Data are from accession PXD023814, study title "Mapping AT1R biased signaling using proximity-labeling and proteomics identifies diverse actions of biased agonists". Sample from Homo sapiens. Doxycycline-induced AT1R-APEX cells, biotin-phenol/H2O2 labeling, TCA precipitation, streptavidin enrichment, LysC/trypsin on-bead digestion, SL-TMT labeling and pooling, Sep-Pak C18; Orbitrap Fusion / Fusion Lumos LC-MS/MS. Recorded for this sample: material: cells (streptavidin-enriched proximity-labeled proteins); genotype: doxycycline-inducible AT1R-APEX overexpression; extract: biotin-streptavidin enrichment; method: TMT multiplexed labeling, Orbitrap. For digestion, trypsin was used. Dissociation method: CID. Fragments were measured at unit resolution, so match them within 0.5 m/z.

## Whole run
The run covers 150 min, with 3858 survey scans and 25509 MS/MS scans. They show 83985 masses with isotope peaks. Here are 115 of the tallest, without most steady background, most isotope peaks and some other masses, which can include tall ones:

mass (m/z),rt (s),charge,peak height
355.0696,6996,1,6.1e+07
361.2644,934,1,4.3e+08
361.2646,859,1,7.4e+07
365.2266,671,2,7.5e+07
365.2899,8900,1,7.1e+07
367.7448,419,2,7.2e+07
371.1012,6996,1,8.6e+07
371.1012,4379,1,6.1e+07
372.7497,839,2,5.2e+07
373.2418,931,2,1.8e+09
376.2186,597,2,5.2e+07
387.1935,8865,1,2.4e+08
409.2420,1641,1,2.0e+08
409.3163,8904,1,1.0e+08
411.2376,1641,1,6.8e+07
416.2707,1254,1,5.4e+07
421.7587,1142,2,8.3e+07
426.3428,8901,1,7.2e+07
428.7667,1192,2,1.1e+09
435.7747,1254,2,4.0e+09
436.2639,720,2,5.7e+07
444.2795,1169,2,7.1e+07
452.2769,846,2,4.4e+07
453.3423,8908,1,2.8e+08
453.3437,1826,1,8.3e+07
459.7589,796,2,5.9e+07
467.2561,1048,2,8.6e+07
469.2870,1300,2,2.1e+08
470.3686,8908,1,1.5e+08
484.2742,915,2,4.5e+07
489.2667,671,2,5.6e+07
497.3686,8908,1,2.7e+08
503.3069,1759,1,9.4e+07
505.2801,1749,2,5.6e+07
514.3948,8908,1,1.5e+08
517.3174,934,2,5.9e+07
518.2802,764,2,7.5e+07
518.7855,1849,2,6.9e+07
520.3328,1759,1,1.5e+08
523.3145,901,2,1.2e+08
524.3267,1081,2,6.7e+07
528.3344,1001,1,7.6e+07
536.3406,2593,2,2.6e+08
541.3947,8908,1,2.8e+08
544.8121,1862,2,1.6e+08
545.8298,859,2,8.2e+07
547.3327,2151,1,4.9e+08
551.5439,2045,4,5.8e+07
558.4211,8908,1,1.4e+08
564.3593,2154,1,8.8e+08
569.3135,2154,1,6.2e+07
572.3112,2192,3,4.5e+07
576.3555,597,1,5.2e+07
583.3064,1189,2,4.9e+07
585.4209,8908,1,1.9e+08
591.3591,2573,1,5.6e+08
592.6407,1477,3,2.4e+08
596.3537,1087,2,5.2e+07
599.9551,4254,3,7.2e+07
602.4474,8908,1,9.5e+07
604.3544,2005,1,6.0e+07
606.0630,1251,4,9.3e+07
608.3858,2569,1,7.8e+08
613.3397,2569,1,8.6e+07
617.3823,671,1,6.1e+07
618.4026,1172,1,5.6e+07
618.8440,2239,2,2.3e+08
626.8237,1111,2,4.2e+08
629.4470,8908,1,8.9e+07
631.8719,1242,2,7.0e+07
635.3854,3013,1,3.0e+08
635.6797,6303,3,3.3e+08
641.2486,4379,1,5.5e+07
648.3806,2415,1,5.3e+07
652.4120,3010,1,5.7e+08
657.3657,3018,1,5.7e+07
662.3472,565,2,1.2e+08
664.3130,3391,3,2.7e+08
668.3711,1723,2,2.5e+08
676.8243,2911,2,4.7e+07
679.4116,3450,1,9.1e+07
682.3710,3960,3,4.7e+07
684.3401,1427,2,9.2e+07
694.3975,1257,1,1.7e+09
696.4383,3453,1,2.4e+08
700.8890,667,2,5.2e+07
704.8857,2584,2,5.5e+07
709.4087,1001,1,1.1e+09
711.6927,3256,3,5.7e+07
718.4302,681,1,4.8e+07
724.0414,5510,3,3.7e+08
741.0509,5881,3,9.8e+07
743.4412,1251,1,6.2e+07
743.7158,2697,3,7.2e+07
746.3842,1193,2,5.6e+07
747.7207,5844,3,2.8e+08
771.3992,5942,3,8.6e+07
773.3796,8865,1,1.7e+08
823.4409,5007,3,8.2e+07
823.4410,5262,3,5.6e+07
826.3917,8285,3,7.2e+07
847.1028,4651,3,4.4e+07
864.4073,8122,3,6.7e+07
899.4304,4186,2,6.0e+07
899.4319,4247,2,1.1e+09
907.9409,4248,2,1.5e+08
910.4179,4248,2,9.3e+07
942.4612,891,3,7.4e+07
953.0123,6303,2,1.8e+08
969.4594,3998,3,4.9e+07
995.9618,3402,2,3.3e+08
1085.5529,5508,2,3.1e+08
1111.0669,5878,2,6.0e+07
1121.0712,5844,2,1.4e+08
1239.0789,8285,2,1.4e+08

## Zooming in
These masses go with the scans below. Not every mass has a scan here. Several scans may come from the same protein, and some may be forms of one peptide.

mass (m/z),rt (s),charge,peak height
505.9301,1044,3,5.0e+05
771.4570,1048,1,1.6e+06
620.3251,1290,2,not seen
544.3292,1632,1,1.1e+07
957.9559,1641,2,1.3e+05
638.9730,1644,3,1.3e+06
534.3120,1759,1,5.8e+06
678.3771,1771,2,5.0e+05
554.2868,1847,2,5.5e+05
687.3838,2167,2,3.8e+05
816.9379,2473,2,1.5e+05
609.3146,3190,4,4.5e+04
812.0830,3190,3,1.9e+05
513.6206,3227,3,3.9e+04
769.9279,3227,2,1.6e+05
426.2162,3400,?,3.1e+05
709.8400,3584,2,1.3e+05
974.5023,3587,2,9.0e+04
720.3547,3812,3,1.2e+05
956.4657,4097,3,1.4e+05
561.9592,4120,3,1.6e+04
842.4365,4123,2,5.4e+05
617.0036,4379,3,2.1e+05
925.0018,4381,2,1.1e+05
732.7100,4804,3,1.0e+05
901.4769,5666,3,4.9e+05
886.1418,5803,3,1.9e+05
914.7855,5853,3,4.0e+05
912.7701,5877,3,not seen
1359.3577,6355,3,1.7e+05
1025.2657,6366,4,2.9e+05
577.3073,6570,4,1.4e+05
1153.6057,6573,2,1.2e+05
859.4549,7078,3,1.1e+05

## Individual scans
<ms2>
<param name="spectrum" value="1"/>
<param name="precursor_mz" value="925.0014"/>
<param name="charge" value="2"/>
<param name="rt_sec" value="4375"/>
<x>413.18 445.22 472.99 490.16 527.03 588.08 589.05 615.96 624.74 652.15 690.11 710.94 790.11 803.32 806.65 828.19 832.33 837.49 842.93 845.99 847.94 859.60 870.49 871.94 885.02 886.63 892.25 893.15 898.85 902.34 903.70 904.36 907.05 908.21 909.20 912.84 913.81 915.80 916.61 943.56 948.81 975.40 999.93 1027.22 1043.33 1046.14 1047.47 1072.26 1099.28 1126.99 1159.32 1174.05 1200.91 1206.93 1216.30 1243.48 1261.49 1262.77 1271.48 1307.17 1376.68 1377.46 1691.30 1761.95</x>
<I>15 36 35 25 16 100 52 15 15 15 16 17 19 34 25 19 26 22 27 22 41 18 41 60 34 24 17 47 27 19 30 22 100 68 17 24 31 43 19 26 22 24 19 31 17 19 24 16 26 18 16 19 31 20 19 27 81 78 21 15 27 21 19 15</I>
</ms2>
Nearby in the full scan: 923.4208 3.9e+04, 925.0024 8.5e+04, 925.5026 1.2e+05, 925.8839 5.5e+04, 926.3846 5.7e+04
Peptide call: [TMT6plex]-NEDLTDELSLNK[TMT6plex]
Confidence: 95%
Not ruled out: none close
Marked peaks: 445.22 a2; 472.99 b2; 490.16 y2; 588.08 b3; 690.11 y4; 803.32 y5; 915.80 parent-H2O 2+; 1046.14 b7; 1047.47 y7; 1159.32 b8; 1243.48 y9-H2O; 1261.49 y9; 1376.68 y10

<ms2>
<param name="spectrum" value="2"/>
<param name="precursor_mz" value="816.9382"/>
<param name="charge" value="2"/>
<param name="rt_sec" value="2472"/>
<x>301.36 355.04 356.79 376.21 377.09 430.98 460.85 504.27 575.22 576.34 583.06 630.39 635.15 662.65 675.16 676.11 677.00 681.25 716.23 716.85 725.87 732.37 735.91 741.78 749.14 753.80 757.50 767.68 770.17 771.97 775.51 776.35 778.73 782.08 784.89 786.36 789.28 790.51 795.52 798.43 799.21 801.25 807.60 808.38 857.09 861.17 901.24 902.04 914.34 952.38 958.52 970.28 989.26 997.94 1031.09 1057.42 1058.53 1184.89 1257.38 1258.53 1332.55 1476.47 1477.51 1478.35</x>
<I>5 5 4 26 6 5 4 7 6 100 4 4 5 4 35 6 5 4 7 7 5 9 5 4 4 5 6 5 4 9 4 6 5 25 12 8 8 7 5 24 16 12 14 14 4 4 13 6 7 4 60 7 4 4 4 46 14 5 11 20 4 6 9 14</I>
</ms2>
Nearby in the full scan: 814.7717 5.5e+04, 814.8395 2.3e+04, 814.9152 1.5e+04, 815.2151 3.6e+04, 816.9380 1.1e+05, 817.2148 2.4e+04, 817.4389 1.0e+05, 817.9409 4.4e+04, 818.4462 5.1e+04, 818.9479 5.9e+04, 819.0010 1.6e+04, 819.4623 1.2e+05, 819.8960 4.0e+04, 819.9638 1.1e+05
Peptide call: [TMT6plex]-AC[Carbamidomethyl]DVPELQDK[TMT6plex]
Confidence: 99%
Not ruled out: none close
Marked peaks: 376.21 y1; 377.09 y1 isotope; 576.34 b3; 675.16 b4; 676.11 b4 isotope; 732.37 y4; 771.97 b5; 807.60 parent-H2O 2+; 901.24 b6; 958.52 y6; 1057.42 y7; 1058.53 y7 isotope; 1257.38 b9; 1332.55 y9

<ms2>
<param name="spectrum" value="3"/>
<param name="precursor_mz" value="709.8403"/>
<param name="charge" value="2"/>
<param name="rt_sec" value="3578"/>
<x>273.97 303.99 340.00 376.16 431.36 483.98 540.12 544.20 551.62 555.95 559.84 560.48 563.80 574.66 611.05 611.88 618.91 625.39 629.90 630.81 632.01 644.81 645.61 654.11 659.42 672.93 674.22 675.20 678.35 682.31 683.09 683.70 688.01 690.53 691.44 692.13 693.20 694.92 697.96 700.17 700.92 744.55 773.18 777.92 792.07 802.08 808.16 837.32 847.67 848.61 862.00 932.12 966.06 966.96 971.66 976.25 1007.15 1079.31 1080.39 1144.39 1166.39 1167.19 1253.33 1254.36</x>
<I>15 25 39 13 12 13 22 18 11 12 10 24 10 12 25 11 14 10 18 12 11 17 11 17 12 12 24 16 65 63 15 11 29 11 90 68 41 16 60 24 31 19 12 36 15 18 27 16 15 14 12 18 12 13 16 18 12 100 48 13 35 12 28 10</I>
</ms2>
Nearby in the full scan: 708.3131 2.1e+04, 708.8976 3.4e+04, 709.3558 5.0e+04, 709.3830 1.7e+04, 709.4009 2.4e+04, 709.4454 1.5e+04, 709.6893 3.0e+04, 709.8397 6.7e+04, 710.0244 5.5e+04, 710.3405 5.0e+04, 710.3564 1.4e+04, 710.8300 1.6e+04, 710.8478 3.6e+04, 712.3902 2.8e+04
Peptide call: [TMT6plex]-AFYPEEISSM[Oxidation]
Confidence: 99%
Not ruled out: none close
Marked peaks: 340.00 y3; 611.05 b3; 611.88 b3 isotope; 700.92 parent-H2O 2+; 808.16 y7; 837.32 b5; 1079.31 b7; 1080.39 b7 isotope; 1166.39 b8; 1253.33 b9; 1254.36 b9 isotope

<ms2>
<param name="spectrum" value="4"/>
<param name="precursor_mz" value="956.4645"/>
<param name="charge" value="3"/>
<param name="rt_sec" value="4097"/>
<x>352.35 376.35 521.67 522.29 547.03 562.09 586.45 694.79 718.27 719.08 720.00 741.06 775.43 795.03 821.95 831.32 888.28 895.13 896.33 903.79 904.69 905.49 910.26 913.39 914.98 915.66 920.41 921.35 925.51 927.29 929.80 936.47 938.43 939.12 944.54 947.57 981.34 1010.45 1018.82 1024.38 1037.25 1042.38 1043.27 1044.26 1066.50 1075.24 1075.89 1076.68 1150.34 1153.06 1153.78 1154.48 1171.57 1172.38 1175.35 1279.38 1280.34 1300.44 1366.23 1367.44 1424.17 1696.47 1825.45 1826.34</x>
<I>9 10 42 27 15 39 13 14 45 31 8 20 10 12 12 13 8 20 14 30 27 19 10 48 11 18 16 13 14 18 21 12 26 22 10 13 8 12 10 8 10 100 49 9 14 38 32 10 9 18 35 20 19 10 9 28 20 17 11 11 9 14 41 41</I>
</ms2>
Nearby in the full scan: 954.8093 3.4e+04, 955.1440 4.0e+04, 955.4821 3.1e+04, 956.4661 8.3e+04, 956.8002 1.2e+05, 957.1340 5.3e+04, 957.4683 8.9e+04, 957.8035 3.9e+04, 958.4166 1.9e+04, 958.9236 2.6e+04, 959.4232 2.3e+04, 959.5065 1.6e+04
Peptide call: [TMT6plex]-DM[Oxidation]NLTGC[Carbamidomethyl]LESGGSEEPGGIGVGEK[TMT6plex]
Confidence: 99%
Not ruled out: none close
Marked peaks: 521.67 y9 2+; 562.09 y3; 586.45 y10 2+; 694.79 y12 2+; 718.27 y5; 741.06 b12 2+; 775.43 b13-H2O 2+; 795.03 y15 2+; 831.32 y6; 888.28 y7; 913.39 b15 2+; 915.66 y17 2+; 927.29 y8-H2O; 981.34 b17-H2O 2+; 1018.82 b18 2+; 1024.38 y19 2+ or y9-H2O; 1037.25 b7; 1042.38 y9; 1043.27 y9 isotope; 1075.89 b19 2+; 1150.34 b8; 1153.78 b21 2+; 1154.48 y10-NH3; 1171.57 y10; 1172.38 y10 isotope; 1279.38 b9; 1280.34 b9 isotope; 1300.44 y11; 1366.23 b10; 1696.47 b14; 1825.45 b15; 1826.34 b15 isotope

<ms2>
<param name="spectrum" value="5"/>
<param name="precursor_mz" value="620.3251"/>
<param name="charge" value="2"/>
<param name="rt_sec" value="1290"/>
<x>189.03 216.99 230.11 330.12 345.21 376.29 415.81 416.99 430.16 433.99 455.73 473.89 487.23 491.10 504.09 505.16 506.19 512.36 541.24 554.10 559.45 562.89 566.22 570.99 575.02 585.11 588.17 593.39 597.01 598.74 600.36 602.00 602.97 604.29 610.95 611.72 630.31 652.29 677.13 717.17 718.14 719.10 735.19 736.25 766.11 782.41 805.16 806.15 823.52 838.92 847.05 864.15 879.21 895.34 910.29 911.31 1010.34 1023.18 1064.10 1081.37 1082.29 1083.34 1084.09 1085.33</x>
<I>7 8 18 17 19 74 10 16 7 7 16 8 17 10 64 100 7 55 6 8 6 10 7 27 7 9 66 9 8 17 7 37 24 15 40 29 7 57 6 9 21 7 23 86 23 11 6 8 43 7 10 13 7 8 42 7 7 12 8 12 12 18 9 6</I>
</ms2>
Peptide call: SELSGNFEK[TMT6plex]
Confidence: 99%
Not ruled out: none close
Marked peaks: 189.03 a2; 216.99 b2; 330.12 b3; 376.29 y1; 416.99 b4; 455.73 y6 2+; 487.23 y2-H2O; 505.16 y2; 506.19 y2 isotope; 512.36 y7 2+; 570.99 b6-NH3; 588.17 b6; 610.95 parent-H2O 2+; 652.29 y3; 717.17 b7-H2O; 718.14 b7-NH3; 719.10 b7-NH3 isotope; 735.19 b7; 766.11 y4; 823.52 y5; 864.15 b8; 910.29 y6; 911.31 y6 isotope

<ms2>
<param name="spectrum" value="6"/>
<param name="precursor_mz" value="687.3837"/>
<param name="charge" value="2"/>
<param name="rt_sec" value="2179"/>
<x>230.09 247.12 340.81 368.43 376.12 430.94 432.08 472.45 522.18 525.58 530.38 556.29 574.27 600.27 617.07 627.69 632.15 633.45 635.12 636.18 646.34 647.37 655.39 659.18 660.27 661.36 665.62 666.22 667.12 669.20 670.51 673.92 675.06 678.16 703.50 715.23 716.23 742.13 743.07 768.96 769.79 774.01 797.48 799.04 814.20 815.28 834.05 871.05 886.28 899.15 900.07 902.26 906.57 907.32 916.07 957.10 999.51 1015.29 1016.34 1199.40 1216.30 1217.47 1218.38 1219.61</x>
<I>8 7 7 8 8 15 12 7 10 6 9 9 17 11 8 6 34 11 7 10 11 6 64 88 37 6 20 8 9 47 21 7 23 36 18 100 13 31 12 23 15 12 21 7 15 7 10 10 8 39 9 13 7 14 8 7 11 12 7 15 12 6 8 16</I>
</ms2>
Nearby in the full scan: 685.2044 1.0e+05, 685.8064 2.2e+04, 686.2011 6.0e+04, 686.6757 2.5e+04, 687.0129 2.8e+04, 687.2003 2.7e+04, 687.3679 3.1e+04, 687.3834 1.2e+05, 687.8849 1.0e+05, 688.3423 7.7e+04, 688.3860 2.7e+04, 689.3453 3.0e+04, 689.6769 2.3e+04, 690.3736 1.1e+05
Peptide call: [TMT6plex]-ELQDVGQSLR
Confidence: 99%
Not ruled out: none close
Marked peaks: 600.27 b3; 659.18 y6; 660.27 y6 isotope; 678.16 parent-H2O 2+; 715.23 b4; 716.23 b4 isotope; 814.20 b5; 815.28 b5 isotope; 902.26 y8; 1015.29 y9; 1016.34 y9 isotope; 1199.40 b9

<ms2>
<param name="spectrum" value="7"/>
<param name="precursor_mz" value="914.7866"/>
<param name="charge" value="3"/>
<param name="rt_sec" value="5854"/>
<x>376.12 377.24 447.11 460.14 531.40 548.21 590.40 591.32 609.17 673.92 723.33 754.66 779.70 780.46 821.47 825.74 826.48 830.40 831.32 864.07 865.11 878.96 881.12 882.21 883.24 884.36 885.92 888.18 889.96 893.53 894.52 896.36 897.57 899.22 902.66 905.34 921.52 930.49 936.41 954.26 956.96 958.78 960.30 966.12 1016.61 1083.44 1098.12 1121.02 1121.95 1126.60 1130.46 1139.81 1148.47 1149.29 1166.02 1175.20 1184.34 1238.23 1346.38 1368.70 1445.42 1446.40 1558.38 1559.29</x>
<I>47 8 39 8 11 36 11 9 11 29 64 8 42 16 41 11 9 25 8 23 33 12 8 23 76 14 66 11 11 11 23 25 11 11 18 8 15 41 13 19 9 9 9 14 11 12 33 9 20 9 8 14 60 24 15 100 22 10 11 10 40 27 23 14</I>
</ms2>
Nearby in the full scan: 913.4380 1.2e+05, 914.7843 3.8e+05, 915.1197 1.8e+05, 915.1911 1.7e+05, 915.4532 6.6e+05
Peptide call: [TMT6plex]-SDVTSYDYDAVLTEAGDYTAK[TMT6plex]
Confidence: 99%
Not ruled out: none close
Marked peaks: 376.12 y1; 377.24 y1 isotope; 447.11 y2; 548.21 y3; 673.92 b10 2+; 723.33 b11 2+; 779.70 b12 2+; 821.47 b13-H2O 2+; 830.40 b13 2+; 882.21 b6; 883.24 y6; 884.36 y6 isotope; 885.92 b14-H2O 2+; 930.49 b15 2+; 954.26 y7; 958.78 b16 2+; 1016.61 b17 2+; 1083.44 y8; 1098.12 b18 2+; 1148.47 b19 2+; 1184.34 y9; 1346.38 b10; 1445.42 b11; 1446.40 b11 isotope

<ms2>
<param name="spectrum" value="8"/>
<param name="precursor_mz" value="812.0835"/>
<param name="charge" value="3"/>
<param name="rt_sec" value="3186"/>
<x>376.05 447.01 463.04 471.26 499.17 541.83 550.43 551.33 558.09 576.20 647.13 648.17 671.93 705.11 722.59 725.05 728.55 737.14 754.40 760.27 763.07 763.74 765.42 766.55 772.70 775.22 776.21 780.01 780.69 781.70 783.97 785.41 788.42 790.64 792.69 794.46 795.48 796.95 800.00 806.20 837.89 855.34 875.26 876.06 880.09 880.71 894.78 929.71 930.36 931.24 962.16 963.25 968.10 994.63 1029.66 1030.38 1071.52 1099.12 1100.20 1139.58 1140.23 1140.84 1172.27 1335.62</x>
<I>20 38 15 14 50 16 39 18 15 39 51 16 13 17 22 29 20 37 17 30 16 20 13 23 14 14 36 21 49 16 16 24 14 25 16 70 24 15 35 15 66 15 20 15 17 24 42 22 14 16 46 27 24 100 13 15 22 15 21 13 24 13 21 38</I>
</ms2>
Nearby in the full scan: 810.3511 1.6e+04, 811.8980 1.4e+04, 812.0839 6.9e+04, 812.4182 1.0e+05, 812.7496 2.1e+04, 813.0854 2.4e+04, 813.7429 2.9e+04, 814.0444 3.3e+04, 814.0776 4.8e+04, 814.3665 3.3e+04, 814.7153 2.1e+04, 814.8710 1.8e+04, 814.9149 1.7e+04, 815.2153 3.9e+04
Peptide call: [TMT6plex]-GVIPEC[Carbamidomethyl]GETYHSDLAEAK[TMT6plex]
Confidence: 99%
Not ruled out: none close
Marked peaks: 376.05 y1; 447.01 y2; 499.17 b3; 550.43 y8 2+; 558.09 y3-H2O; 576.20 y3; 647.13 y4; 648.17 y4 isotope; 725.05 b5; 737.14 b11 2+; 760.27 y5; 775.22 y12 2+; 780.69 b12 2+; 806.20 parent-H2O 3+; 837.89 b13 2+; 855.34 y13 2+; 875.26 y6; 876.06 y6 isotope; 894.78 b14 2+; 929.71 b15 2+; 962.16 y7; 963.25 y7 isotope; 968.10 y15 2+; 994.63 b16 2+; 1029.66 b17 2+; 1071.52 b8; 1172.27 b9; 1335.62 b10

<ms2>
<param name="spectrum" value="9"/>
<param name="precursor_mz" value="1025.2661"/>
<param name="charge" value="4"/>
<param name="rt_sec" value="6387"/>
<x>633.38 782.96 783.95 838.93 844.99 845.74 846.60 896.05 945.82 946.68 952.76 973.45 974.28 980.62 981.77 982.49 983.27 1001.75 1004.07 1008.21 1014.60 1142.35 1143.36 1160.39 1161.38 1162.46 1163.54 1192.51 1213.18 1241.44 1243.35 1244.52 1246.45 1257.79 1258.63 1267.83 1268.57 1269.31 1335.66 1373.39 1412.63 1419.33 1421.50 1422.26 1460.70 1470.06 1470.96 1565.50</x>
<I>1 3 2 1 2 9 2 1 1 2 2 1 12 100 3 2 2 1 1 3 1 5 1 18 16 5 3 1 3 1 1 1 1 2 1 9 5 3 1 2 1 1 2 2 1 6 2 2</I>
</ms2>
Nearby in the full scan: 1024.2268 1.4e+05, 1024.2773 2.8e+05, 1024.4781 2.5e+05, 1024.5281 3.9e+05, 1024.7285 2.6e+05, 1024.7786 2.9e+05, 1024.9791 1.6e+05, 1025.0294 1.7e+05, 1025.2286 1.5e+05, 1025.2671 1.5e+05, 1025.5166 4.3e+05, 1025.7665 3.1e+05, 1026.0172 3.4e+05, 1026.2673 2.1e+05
Peptide call: [TMT6plex]-ALDEVTSSQPPPLPPPPPPAQETQEPSPILDSEETR with a sodium ion in place of a proton (+21.982 Da); the site is not settled
Confidence: 40%
Not ruled out: none close
Marked peaks: 1160.39 b9; 1161.38 b9 isotope; 1257.79 b10; 1258.63 b10 isotope; 1267.83 y23 2+; 1421.50 y26 2+; 1470.06 y27 2+

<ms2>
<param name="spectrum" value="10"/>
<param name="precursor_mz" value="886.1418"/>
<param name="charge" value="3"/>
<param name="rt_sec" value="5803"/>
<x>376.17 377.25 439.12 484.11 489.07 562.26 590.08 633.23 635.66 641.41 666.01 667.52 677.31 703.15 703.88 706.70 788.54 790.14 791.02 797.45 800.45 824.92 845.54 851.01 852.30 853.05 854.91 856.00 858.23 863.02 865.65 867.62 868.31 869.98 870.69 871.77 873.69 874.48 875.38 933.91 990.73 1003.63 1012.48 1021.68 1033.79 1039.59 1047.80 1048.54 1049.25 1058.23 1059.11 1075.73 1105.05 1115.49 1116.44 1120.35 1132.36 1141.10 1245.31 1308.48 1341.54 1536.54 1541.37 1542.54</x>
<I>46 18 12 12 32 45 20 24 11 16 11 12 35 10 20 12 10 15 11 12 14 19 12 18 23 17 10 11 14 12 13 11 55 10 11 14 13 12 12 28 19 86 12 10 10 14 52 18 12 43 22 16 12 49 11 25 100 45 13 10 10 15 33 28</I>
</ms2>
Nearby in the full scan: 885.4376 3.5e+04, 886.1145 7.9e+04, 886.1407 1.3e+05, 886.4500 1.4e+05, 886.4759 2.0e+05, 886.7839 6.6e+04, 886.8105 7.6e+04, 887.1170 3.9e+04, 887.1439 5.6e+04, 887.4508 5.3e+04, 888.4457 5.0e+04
Peptide call: [TMT6plex]-QTEEGGNLPDAAEPDIISTIK[TMT6plex]
Confidence: 90%
Not ruled out: none close
Marked peaks: 376.17 y1; 489.07 y2; 590.08 y3; 635.66 b10 2+; 677.31 y4; 706.70 b12 2+; 790.14 y5; 868.31 b15-H2O 2+; 933.91 b16 2+; 990.73 b17 2+; 1033.79 b18 2+; 1058.23 b8; 1059.11 b8 isotope; 1115.49 y8; 1116.44 y8 isotope; 1141.10 b20 2+; 1341.54 b11; 1541.37 b13; 1542.54 b13 isotope

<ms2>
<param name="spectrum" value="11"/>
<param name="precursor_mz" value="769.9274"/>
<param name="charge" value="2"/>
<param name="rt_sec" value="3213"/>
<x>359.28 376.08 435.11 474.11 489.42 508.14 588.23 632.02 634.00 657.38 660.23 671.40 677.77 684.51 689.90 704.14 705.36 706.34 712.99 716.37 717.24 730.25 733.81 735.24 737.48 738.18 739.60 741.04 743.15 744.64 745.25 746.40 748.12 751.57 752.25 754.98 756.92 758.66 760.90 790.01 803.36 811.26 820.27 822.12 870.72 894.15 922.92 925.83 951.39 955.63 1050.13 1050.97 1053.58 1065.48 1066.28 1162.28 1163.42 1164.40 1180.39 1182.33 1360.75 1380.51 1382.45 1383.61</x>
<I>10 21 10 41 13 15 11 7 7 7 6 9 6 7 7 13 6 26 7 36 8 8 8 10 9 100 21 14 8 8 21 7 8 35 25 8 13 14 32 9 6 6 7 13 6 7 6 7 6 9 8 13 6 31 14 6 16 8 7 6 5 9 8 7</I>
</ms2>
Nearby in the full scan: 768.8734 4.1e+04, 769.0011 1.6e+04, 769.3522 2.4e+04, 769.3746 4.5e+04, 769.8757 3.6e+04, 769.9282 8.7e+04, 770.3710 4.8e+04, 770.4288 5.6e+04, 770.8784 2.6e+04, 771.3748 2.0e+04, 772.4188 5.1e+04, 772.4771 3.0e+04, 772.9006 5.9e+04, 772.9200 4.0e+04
Peptide call: [TMT6plex]-EDGFGSEVIK[TMT6plex]
Confidence: 99%
Not ruled out: none close
Marked peaks: 359.28 b1 or y1-NH3; 376.08 y1; 474.11 b2; 489.42 y2; 588.23 y3; 660.23 b4-H2O; 735.24 b5; 760.90 parent-H2O 2+; 822.12 b6; 951.39 b7; 1050.13 b8; 1065.48 y8; 1163.42 b9; 1164.40 b9 isotope; 1180.39 y9

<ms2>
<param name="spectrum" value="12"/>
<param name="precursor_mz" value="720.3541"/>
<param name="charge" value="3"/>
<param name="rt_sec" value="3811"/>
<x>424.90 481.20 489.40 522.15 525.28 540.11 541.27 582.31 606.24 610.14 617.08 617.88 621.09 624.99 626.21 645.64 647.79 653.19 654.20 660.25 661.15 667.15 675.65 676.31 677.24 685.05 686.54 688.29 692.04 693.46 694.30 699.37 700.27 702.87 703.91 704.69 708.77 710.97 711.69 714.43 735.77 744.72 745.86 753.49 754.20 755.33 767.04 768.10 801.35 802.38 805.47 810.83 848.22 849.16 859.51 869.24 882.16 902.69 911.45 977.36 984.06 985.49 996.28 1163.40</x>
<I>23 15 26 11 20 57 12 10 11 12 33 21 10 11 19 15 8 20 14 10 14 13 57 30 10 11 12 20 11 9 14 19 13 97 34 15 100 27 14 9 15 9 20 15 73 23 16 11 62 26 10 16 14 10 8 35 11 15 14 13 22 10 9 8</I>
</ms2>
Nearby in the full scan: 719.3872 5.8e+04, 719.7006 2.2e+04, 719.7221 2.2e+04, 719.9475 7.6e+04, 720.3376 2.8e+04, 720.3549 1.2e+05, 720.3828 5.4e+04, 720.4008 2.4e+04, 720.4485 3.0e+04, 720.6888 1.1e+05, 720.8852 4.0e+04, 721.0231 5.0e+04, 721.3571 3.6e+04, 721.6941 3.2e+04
Peptide call: [TMT6plex]-YVNLEEADNQTLDSYR
Confidence: 99%
Not ruled out: none close
Marked peaks: 424.90 y3 or b5 2+; 522.15 y4-H2O; 540.11 y4; 541.27 y4 isotope; 582.31 b8 2+; 606.24 b3; 653.19 y5; 714.43 parent-H2O 3+; 754.20 y6; 755.33 y6 isotope; 801.35 b12-H2O 2+; 848.22 b5; 849.16 b5 isotope; 882.16 y7; 911.45 b14 2+; 977.36 b6; 996.28 y8; 1163.40 b8

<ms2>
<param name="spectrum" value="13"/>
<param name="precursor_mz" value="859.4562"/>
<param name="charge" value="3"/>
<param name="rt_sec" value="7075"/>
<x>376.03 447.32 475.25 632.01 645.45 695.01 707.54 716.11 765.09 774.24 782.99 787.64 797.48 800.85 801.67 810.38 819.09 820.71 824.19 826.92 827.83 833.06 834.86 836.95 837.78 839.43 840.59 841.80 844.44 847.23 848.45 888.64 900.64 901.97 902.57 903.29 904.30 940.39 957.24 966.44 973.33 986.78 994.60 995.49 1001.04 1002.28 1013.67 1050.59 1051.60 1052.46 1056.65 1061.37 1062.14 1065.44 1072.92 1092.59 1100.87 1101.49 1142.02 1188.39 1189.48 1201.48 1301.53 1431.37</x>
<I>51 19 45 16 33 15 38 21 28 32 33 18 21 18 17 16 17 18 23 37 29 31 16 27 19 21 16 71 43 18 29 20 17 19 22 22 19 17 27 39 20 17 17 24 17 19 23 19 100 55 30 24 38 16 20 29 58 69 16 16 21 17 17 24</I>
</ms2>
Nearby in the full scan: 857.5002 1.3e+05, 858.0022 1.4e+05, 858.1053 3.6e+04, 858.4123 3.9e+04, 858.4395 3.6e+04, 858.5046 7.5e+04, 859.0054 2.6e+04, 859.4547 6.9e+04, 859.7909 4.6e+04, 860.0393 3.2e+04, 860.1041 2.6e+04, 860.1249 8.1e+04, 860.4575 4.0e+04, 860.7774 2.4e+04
Peptide call: [TMT6plex]-LLDSESQWLEN[Deamidated]GAEEGIVK[TMT6plex]
Confidence: 90%
Not ruled out: none close
Marked peaks: 376.03 y1; 475.25 y2; 645.45 y4; 695.01 y11 2+; 716.11 b10 2+; 774.24 y5; 901.97 b14 2+; 903.29 y6; 966.44 b15 2+; 1002.28 b7; 1051.60 b17 2+; 1061.37 y17 2+; 1101.49 b18 2+; 1188.39 b8; 1301.53 b9

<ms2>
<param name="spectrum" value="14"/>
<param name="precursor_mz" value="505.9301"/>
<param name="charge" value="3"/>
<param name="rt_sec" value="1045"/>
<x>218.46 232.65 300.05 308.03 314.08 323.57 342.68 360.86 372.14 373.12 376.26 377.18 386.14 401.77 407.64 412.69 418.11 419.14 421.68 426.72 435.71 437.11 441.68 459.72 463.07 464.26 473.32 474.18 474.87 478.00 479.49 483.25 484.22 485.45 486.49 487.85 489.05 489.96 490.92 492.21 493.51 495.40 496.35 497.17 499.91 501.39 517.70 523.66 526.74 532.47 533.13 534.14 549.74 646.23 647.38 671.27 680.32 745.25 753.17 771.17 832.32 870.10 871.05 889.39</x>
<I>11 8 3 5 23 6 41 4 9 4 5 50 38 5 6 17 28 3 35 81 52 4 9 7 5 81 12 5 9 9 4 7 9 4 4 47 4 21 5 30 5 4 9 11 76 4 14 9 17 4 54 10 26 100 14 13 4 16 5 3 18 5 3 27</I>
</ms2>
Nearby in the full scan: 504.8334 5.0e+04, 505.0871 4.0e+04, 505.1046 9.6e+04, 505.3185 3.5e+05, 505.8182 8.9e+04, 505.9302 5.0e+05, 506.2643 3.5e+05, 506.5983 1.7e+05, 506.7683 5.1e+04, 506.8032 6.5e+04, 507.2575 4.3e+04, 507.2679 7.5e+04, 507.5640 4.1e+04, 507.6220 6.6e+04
Peptide call: [TMT6plex]-PHYGSVLDNER
Confidence: 99%
Not ruled out: none close
Marked peaks: 232.65 b2 2+; 314.08 b3 2+; 323.57 y5 2+; 342.68 b4 2+; 377.18 b5-H2O 2+; 386.14 b5 2+; 418.11 y3; 419.14 y3 isotope; 426.72 b6-H2O 2+; 435.71 b6 2+; 464.26 b2; 492.21 b7 2+; 499.91 parent-H2O 3+; 517.70 y9-H2O 2+; 526.74 y9 2+; 533.13 y4; 534.14 y4 isotope; 549.74 b8 2+; 646.23 y5; 647.38 y5 isotope; 671.27 b10 2+; 745.25 y6; 771.17 b5; 832.32 y7; 889.39 y8

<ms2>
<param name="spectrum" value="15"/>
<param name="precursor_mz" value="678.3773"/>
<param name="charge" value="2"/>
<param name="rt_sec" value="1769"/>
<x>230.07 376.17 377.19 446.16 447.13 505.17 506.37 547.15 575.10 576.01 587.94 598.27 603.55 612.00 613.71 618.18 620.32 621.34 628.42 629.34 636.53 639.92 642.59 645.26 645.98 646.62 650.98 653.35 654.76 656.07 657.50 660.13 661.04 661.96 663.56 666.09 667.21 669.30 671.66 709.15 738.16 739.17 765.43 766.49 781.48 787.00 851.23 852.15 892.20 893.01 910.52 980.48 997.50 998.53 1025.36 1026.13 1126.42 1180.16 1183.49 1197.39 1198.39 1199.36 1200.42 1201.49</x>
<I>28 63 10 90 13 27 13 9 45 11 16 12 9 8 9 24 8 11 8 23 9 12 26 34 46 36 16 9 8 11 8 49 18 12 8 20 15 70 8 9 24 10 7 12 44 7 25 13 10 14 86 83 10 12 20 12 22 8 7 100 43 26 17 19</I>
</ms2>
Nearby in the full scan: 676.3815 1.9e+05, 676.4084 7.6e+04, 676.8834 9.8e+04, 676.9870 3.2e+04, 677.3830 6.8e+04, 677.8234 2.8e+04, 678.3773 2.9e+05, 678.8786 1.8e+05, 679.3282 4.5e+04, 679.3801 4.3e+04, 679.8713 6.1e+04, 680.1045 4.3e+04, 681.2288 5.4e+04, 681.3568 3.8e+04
Peptide call: [TMT6plex]-TDEYLEK[TMT6plex]
Confidence: 99%
Not ruled out: none close
Marked peaks: 376.17 y1; 377.19 y1 isotope; 446.16 b2; 447.13 b2 isotope; 505.17 y2; 547.15 a3; 575.10 b3; 576.01 b3 isotope; 618.18 y3; 669.30 parent-H2O 2+; 738.16 b4; 739.17 b4 isotope; 781.48 y4; 851.23 b5; 852.15 b5 isotope; 910.52 y5; 980.48 b6; 1025.36 y6

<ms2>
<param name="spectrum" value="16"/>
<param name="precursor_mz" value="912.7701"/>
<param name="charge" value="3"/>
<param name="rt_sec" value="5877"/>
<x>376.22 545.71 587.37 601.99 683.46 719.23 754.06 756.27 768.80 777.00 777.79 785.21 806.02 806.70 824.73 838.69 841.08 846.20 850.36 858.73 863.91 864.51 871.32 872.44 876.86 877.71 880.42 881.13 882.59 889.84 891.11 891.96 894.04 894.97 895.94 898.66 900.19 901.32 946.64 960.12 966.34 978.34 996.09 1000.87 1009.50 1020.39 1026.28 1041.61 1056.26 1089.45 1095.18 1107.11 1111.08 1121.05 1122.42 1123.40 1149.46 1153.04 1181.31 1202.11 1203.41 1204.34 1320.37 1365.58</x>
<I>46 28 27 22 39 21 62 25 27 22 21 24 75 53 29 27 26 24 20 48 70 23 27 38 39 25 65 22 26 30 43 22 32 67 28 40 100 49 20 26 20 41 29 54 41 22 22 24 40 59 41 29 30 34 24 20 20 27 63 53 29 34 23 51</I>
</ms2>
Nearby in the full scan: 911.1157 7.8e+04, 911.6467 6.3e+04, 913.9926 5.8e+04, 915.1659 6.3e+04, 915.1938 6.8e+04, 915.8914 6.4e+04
Peptide call: [TMT6plex]-EESAADWALYTYEDGSDDLK[TMT6plex]
Confidence: 90%
Not ruled out: none close
Marked peaks: 376.22 y1; 587.37 y3-NH3; 683.46 b10 2+; 719.23 y4; 824.73 y12 2+; 966.34 b15 2+; 978.34 y7; 1009.50 b16 2+; 1089.45 b8; 1181.31 b19 2+; 1365.58 b10

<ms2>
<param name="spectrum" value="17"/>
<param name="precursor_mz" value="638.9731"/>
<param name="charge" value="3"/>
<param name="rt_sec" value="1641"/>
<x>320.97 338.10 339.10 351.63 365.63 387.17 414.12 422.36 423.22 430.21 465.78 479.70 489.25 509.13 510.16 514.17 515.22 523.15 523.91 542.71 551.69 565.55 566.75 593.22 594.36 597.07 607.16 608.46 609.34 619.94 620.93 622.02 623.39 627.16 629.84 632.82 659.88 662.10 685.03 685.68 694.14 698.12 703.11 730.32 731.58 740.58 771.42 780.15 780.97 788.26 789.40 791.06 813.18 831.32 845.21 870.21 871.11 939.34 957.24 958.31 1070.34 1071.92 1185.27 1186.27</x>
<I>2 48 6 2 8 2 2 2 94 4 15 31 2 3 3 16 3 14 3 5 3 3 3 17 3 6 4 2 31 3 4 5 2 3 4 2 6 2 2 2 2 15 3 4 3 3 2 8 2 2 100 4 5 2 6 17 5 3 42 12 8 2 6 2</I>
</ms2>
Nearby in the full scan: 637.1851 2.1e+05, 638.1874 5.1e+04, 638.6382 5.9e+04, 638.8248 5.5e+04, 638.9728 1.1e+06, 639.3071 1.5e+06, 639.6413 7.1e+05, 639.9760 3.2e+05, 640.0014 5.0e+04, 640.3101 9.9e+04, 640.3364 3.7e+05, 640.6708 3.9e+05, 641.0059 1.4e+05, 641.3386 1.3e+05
Peptide call: [TMT6plex]-SLYHDISGDTSGDYR
Confidence: 99%
Not ruled out: none close
Marked peaks: 338.10 y2; 365.63 b4 2+; 423.22 b5 2+; 430.21 b2; 514.17 b7-H2O 2+; 523.15 b7 2+; 551.69 b8 2+; 593.22 b3 or y11 2+; 597.07 y5; 609.34 b9 2+; 659.88 b10 2+; 698.12 y6; 703.11 b11 2+; 730.32 b4; 780.15 b13-H2O 2+; 789.40 b13 2+; 813.18 y7; 845.21 b5; 870.21 y8; 871.11 y8 isotope; 957.24 y9; 1070.34 y10; 1185.27 y11; 1186.27 y11 isotope

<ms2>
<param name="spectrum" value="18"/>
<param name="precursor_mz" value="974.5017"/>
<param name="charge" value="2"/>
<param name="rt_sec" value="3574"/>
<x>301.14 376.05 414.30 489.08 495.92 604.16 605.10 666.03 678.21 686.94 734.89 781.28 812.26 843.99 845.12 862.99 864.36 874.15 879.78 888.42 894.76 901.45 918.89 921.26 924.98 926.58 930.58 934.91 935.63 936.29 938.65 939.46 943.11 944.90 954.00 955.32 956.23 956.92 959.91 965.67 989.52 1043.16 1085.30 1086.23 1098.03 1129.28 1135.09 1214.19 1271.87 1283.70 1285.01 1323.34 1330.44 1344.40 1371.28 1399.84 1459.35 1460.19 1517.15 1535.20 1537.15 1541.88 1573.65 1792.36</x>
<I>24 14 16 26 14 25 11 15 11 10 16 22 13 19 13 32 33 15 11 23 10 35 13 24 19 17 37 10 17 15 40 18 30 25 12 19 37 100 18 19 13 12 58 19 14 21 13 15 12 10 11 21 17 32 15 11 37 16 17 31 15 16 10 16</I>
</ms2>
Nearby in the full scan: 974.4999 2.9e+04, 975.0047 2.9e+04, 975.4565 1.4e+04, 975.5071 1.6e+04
Peptide call: [TMT6plex]-ALYTYEDGSDDLK[TMT6plex]
Confidence: 99%
Not ruled out: none close
Marked peaks: 301.14 b1; 376.05 y1; 414.30 b2; 489.08 y2; 604.16 y3; 605.10 y3 isotope; 678.21 b4; 862.99 y6; 1085.30 b7; 1086.23 b7 isotope; 1344.40 b10; 1371.28 y10; 1459.35 b11; 1460.19 b11 isotope

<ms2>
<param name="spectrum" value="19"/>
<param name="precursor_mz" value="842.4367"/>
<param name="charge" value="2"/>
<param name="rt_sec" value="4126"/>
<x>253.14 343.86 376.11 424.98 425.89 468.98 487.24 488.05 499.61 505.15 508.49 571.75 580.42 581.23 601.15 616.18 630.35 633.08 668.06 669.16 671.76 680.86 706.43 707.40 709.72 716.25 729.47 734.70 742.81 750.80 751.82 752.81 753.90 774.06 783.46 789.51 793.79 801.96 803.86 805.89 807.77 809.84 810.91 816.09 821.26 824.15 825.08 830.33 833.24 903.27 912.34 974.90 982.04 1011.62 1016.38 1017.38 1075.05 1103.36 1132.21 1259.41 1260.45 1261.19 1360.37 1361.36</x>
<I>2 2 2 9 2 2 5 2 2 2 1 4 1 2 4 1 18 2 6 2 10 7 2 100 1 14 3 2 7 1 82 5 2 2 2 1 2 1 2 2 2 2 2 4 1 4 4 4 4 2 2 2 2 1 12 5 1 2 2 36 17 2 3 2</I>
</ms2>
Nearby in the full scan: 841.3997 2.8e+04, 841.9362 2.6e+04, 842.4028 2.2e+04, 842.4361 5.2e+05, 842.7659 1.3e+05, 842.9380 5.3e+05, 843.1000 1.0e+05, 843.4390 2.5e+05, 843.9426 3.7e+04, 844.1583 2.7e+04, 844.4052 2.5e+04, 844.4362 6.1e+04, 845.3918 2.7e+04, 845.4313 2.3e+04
Peptide call: [TMT6plex]-EEIQSSISGVTAAY
Confidence: 99%
Not ruled out: none close
Marked peaks: 253.14 y2; 424.98 y4; 425.89 y4 isotope; 581.23 y6; 601.15 b3; 668.06 y7; 669.16 y7 isotope; 816.09 b5; 833.24 parent-H2O 2+; 903.27 b6; 1016.38 b7; 1017.38 b7 isotope; 1259.41 b10; 1260.45 b10 isotope; 1360.37 b11; 1361.36 b11 isotope

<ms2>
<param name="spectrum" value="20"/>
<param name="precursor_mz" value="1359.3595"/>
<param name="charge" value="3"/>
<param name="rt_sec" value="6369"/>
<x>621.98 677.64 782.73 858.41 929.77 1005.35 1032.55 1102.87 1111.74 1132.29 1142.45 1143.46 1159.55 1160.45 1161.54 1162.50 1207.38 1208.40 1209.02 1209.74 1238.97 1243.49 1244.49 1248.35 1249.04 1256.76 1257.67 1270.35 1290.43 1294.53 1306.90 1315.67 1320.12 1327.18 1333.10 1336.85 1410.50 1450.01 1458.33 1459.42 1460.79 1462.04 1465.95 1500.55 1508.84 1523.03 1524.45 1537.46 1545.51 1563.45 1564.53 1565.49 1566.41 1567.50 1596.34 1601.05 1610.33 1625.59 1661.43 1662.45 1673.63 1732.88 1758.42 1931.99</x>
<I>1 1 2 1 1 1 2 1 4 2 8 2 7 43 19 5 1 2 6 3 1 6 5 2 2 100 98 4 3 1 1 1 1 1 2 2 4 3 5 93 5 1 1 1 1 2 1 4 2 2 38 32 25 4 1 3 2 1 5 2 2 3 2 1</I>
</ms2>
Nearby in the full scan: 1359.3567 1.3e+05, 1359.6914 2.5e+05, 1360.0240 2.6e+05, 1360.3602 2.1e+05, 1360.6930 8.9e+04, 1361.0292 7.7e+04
Peptide call: [TMT6plex]-ALDEVTSSQPPPLPPPPPPAQETQEPSPILDSEETR
Confidence: 90%
Not ruled out: none close
Marked peaks: 1142.45 b9-H2O; 1143.46 b9-H2O isotope; 1159.55 y21 2+; 1160.45 b9; 1161.54 b9 isotope; 1208.40 y22 2+; 1243.49 y11; 1244.49 y11 isotope; 1256.76 y23 2+; 1410.50 y26 2+; 1523.03 y28 2+; 1564.53 b13; 1565.49 b13 isotope

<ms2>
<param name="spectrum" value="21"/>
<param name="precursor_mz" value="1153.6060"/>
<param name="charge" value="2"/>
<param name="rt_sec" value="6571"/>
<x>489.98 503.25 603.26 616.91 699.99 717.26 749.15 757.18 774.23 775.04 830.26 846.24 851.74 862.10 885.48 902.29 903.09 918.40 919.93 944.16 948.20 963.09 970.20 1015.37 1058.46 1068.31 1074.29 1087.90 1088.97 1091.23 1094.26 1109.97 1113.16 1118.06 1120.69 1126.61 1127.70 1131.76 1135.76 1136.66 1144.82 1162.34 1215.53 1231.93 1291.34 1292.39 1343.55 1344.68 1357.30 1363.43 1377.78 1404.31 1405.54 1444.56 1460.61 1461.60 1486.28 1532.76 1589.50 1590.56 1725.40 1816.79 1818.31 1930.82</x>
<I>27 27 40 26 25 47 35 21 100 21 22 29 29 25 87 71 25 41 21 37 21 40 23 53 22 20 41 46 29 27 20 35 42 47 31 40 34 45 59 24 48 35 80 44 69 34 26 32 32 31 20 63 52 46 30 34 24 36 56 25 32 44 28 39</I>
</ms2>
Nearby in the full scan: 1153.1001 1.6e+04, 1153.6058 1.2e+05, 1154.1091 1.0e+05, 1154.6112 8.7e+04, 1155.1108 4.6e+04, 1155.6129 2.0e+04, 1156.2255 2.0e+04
Peptide call: DVYEELLTQAEIQGNINK[TMT6plex]
Confidence: 99%
Not ruled out: none close
Marked peaks: 489.98 y2; 603.26 y3; 717.26 y4; 749.15 b6; 757.18 y5-NH3; 774.23 y5; 775.04 y5 isotope; 862.10 b7; 902.29 y6; 963.09 b8; 1015.37 y7; 1091.23 b9; 1144.82 parent-H2O 2+; 1162.34 b10; 1215.53 y9; 1291.34 b11; 1292.39 b11 isotope; 1343.55 y10; 1404.31 b12; 1444.56 y11; 1589.50 b14; 1590.56 b14 isotope; 1816.79 b16; 1930.82 b17

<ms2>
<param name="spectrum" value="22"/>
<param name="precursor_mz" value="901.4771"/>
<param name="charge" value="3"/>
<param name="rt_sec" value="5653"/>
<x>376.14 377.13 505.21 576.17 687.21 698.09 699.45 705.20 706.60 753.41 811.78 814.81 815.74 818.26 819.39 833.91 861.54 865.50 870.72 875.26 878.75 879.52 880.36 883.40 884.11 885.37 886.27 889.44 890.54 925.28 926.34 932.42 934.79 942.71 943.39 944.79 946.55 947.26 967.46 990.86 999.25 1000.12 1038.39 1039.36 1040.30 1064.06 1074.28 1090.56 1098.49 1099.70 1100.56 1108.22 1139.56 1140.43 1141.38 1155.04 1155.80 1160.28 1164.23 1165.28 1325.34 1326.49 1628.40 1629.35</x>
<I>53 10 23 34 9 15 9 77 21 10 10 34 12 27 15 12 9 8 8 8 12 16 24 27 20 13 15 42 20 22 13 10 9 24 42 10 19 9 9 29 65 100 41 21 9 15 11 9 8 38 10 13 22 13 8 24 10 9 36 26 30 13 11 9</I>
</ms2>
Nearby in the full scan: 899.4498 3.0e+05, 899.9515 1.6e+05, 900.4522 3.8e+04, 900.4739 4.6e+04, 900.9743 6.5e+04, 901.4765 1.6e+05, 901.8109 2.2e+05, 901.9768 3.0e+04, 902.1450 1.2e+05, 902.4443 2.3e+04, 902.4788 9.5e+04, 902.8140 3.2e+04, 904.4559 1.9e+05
Peptide call: [TMT6plex]-PEEINLLTGESDTQQIEAEK[TMT6plex]
Confidence: 99%
Not ruled out: none close
Marked peaks: 376.14 y1; 377.13 y1 isotope; 505.21 y2; 576.17 y3; 687.21 y4-H2O; 705.20 y4; 814.81 b13 2+; 818.26 y5; 819.39 y5 isotope; 878.75 b14 2+; 880.36 y14-H2O 2+; 889.44 y14 2+; 925.28 b6; 926.34 b6 isotope; 943.39 b15 2+; 999.25 b16 2+; 1038.39 b7; 1039.36 b7 isotope; 1064.06 b17 2+; 1074.28 y7; 1090.56 b18-H2O 2+; 1099.70 b18 2+; 1139.56 b8; 1140.43 b8 isotope; 1155.04 b19-H2O 2+; 1164.23 b19 2+

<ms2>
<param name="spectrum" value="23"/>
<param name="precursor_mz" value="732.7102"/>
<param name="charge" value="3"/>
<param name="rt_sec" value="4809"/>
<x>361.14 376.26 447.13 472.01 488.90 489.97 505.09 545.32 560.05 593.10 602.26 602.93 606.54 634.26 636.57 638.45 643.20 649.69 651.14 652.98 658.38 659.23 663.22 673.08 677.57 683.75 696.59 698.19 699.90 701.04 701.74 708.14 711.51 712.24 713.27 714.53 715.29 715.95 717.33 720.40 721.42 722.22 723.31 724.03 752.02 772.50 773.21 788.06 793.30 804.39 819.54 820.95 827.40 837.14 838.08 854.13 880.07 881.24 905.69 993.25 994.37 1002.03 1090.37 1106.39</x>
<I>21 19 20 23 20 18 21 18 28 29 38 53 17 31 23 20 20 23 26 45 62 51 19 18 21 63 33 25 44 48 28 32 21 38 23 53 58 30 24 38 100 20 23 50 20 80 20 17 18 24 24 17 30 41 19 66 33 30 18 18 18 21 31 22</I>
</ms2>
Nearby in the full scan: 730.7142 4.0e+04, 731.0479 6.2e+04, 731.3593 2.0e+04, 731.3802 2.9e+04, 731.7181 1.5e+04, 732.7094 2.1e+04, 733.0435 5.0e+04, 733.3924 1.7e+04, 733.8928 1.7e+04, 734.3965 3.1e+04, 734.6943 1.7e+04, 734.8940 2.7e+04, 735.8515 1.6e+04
Peptide call: [TMT6plex]-YSDNQPGVLIQVYEGER
Confidence: 99%
Not ruled out: none close
Marked peaks: 361.14 y3; 472.01 y4-H2O; 602.26 b9 2+; 602.93 y10 2+; 652.98 y5; 752.02 y6; 772.50 b12 2+; 837.14 b5; 838.08 b5 isotope; 854.13 b13 2+; 880.07 y7; 993.25 y8; 1090.37 b8; 1106.39 y9

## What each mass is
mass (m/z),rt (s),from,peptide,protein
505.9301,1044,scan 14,[TMT6plex]-PHYGSVLDNER,IQGAP1
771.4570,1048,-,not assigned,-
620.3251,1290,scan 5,SELSGNFEK[TMT6plex],ANXA11 (or a close relative)
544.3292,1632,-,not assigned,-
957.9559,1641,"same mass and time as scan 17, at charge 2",[TMT6plex]-SLYHDISGDTSGDYR,ANXA11
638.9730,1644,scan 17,[TMT6plex]-SLYHDISGDTSGDYR,ANXA11
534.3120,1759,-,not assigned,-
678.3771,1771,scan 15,[TMT6plex]-TDEYLEK[TMT6plex],SMPD4
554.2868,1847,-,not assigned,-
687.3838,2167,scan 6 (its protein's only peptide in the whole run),[TMT6plex]-ELQDVGQSLR,SASS6 (rests on one peptide)
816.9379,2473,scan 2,[TMT6plex]-AC[Carbamidomethyl]DVPELQDK[TMT6plex],IQGAP1
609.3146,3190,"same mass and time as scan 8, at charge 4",[TMT6plex]-GVIPEC[Carbamidomethyl]GETYHSDLAEAK[TMT6plex],IQGAP1
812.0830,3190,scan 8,[TMT6plex]-GVIPEC[Carbamidomethyl]GETYHSDLAEAK[TMT6plex],IQGAP1
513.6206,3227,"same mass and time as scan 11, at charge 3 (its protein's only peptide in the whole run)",[TMT6plex]-EDGFGSEVIK[TMT6plex],ZNF711 (rests on one peptide)
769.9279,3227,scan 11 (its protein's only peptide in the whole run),[TMT6plex]-EDGFGSEVIK[TMT6plex],ZNF711 (rests on one peptide)
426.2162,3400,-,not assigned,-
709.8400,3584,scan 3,[TMT6plex]-AFYPEEISSM[Oxidation],HSPA1A (or a close relative)
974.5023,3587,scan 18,[TMT6plex]-ALYTYEDGSDDLK[TMT6plex],DBN1
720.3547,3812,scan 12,[TMT6plex]-YVNLEEADNQTLDSYR,TTK
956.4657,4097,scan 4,[TMT6plex]-DM[Oxidation]NLTGC[Carbamidomethyl]LESGGSEEPGGIGVGEK[TMT6plex],TNKS1BP1
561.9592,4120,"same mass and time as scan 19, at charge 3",[TMT6plex]-EEIQSSISGVTAAY,IQGAP1
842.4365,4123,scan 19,[TMT6plex]-EEIQSSISGVTAAY,IQGAP1
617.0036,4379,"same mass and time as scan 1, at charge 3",[TMT6plex]-NEDLTDELSLNK[TMT6plex],TTK
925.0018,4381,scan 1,[TMT6plex]-NEDLTDELSLNK[TMT6plex],TTK
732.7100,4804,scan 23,[TMT6plex]-YSDNQPGVLIQVYEGER,HSPA1A (or a close relative)
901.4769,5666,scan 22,[TMT6plex]-PEEINLLTGESDTQQIEAEK[TMT6plex],CLPTM1L
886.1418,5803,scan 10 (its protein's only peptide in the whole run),[TMT6plex]-QTEEGGNLPDAAEPDIISTIK[TMT6plex],TRPM7 (rests on one peptide)
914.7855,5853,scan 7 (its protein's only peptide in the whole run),[TMT6plex]-SDVTSYDYDAVLTEAGDYTAK[TMT6plex],GLB1L2 (rests on one peptide)
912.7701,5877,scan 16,[TMT6plex]-EESAADWALYTYEDGSDDLK[TMT6plex],DBN1
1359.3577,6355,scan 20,[TMT6plex]-ALDEVTSSQPPPLPPPPPPAQETQEPSPILDSEETR,DBN1
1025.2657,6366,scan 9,"[TMT6plex]-ALDEVTSSQPPPLPPPPPPAQETQEPSPILDSEETR, carrying a sodium ion in place of a proton (+21.982 Da) at an undetermined site (only a guess)","DBN1, if the peptide is right"
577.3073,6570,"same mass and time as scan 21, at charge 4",DVYEELLTQAEIQGNINK[TMT6plex],IQGAP1
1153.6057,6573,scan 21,DVYEELLTQAEIQGNINK[TMT6plex],IQGAP1
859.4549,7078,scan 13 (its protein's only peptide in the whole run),[TMT6plex]-LLDSESQWLEN[Deamidated]GAEEGIVK[TMT6plex],ZDHHC20 (rests on one peptide)

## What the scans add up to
- Scans 1 and 12: 2 peptides of Dual specificity protein kinase TTK (TTK, P33981). These scans cover residues 29-40 and 554-569 of its 857 residues.
- Scans 2, 8, 14, 19 and 21: 5 peptides of Ras GTPase-activating-like protein IQGAP1 (IQGAP1, P46940). These scans cover residues 15-25, 285-302, 655-672, 723-736 and 1269-1278 of its 1657 residues.
- Scans 3 and 23: 2 peptides of Heat shock 70 kDa protein 1A (HSPA1A, P0DMV8). These scans cover residues 113-122 and 431-447 of its 641 residues. Each could also come from a close relative.
- Scans 5 and 17: 2 peptides of Annexin A11 (ANXA11, P50995). These scans cover residues 256-264 and 480-494 of its 505 residues. 1 of the peptides could also come from a close relative.
- Scans 16, 18 and 20: 3 peptides of Drebrin (DBN1, Q16643). These scans cover residues 23-42 and 355-390 of its 649 residues. Scan 9 may belong here too.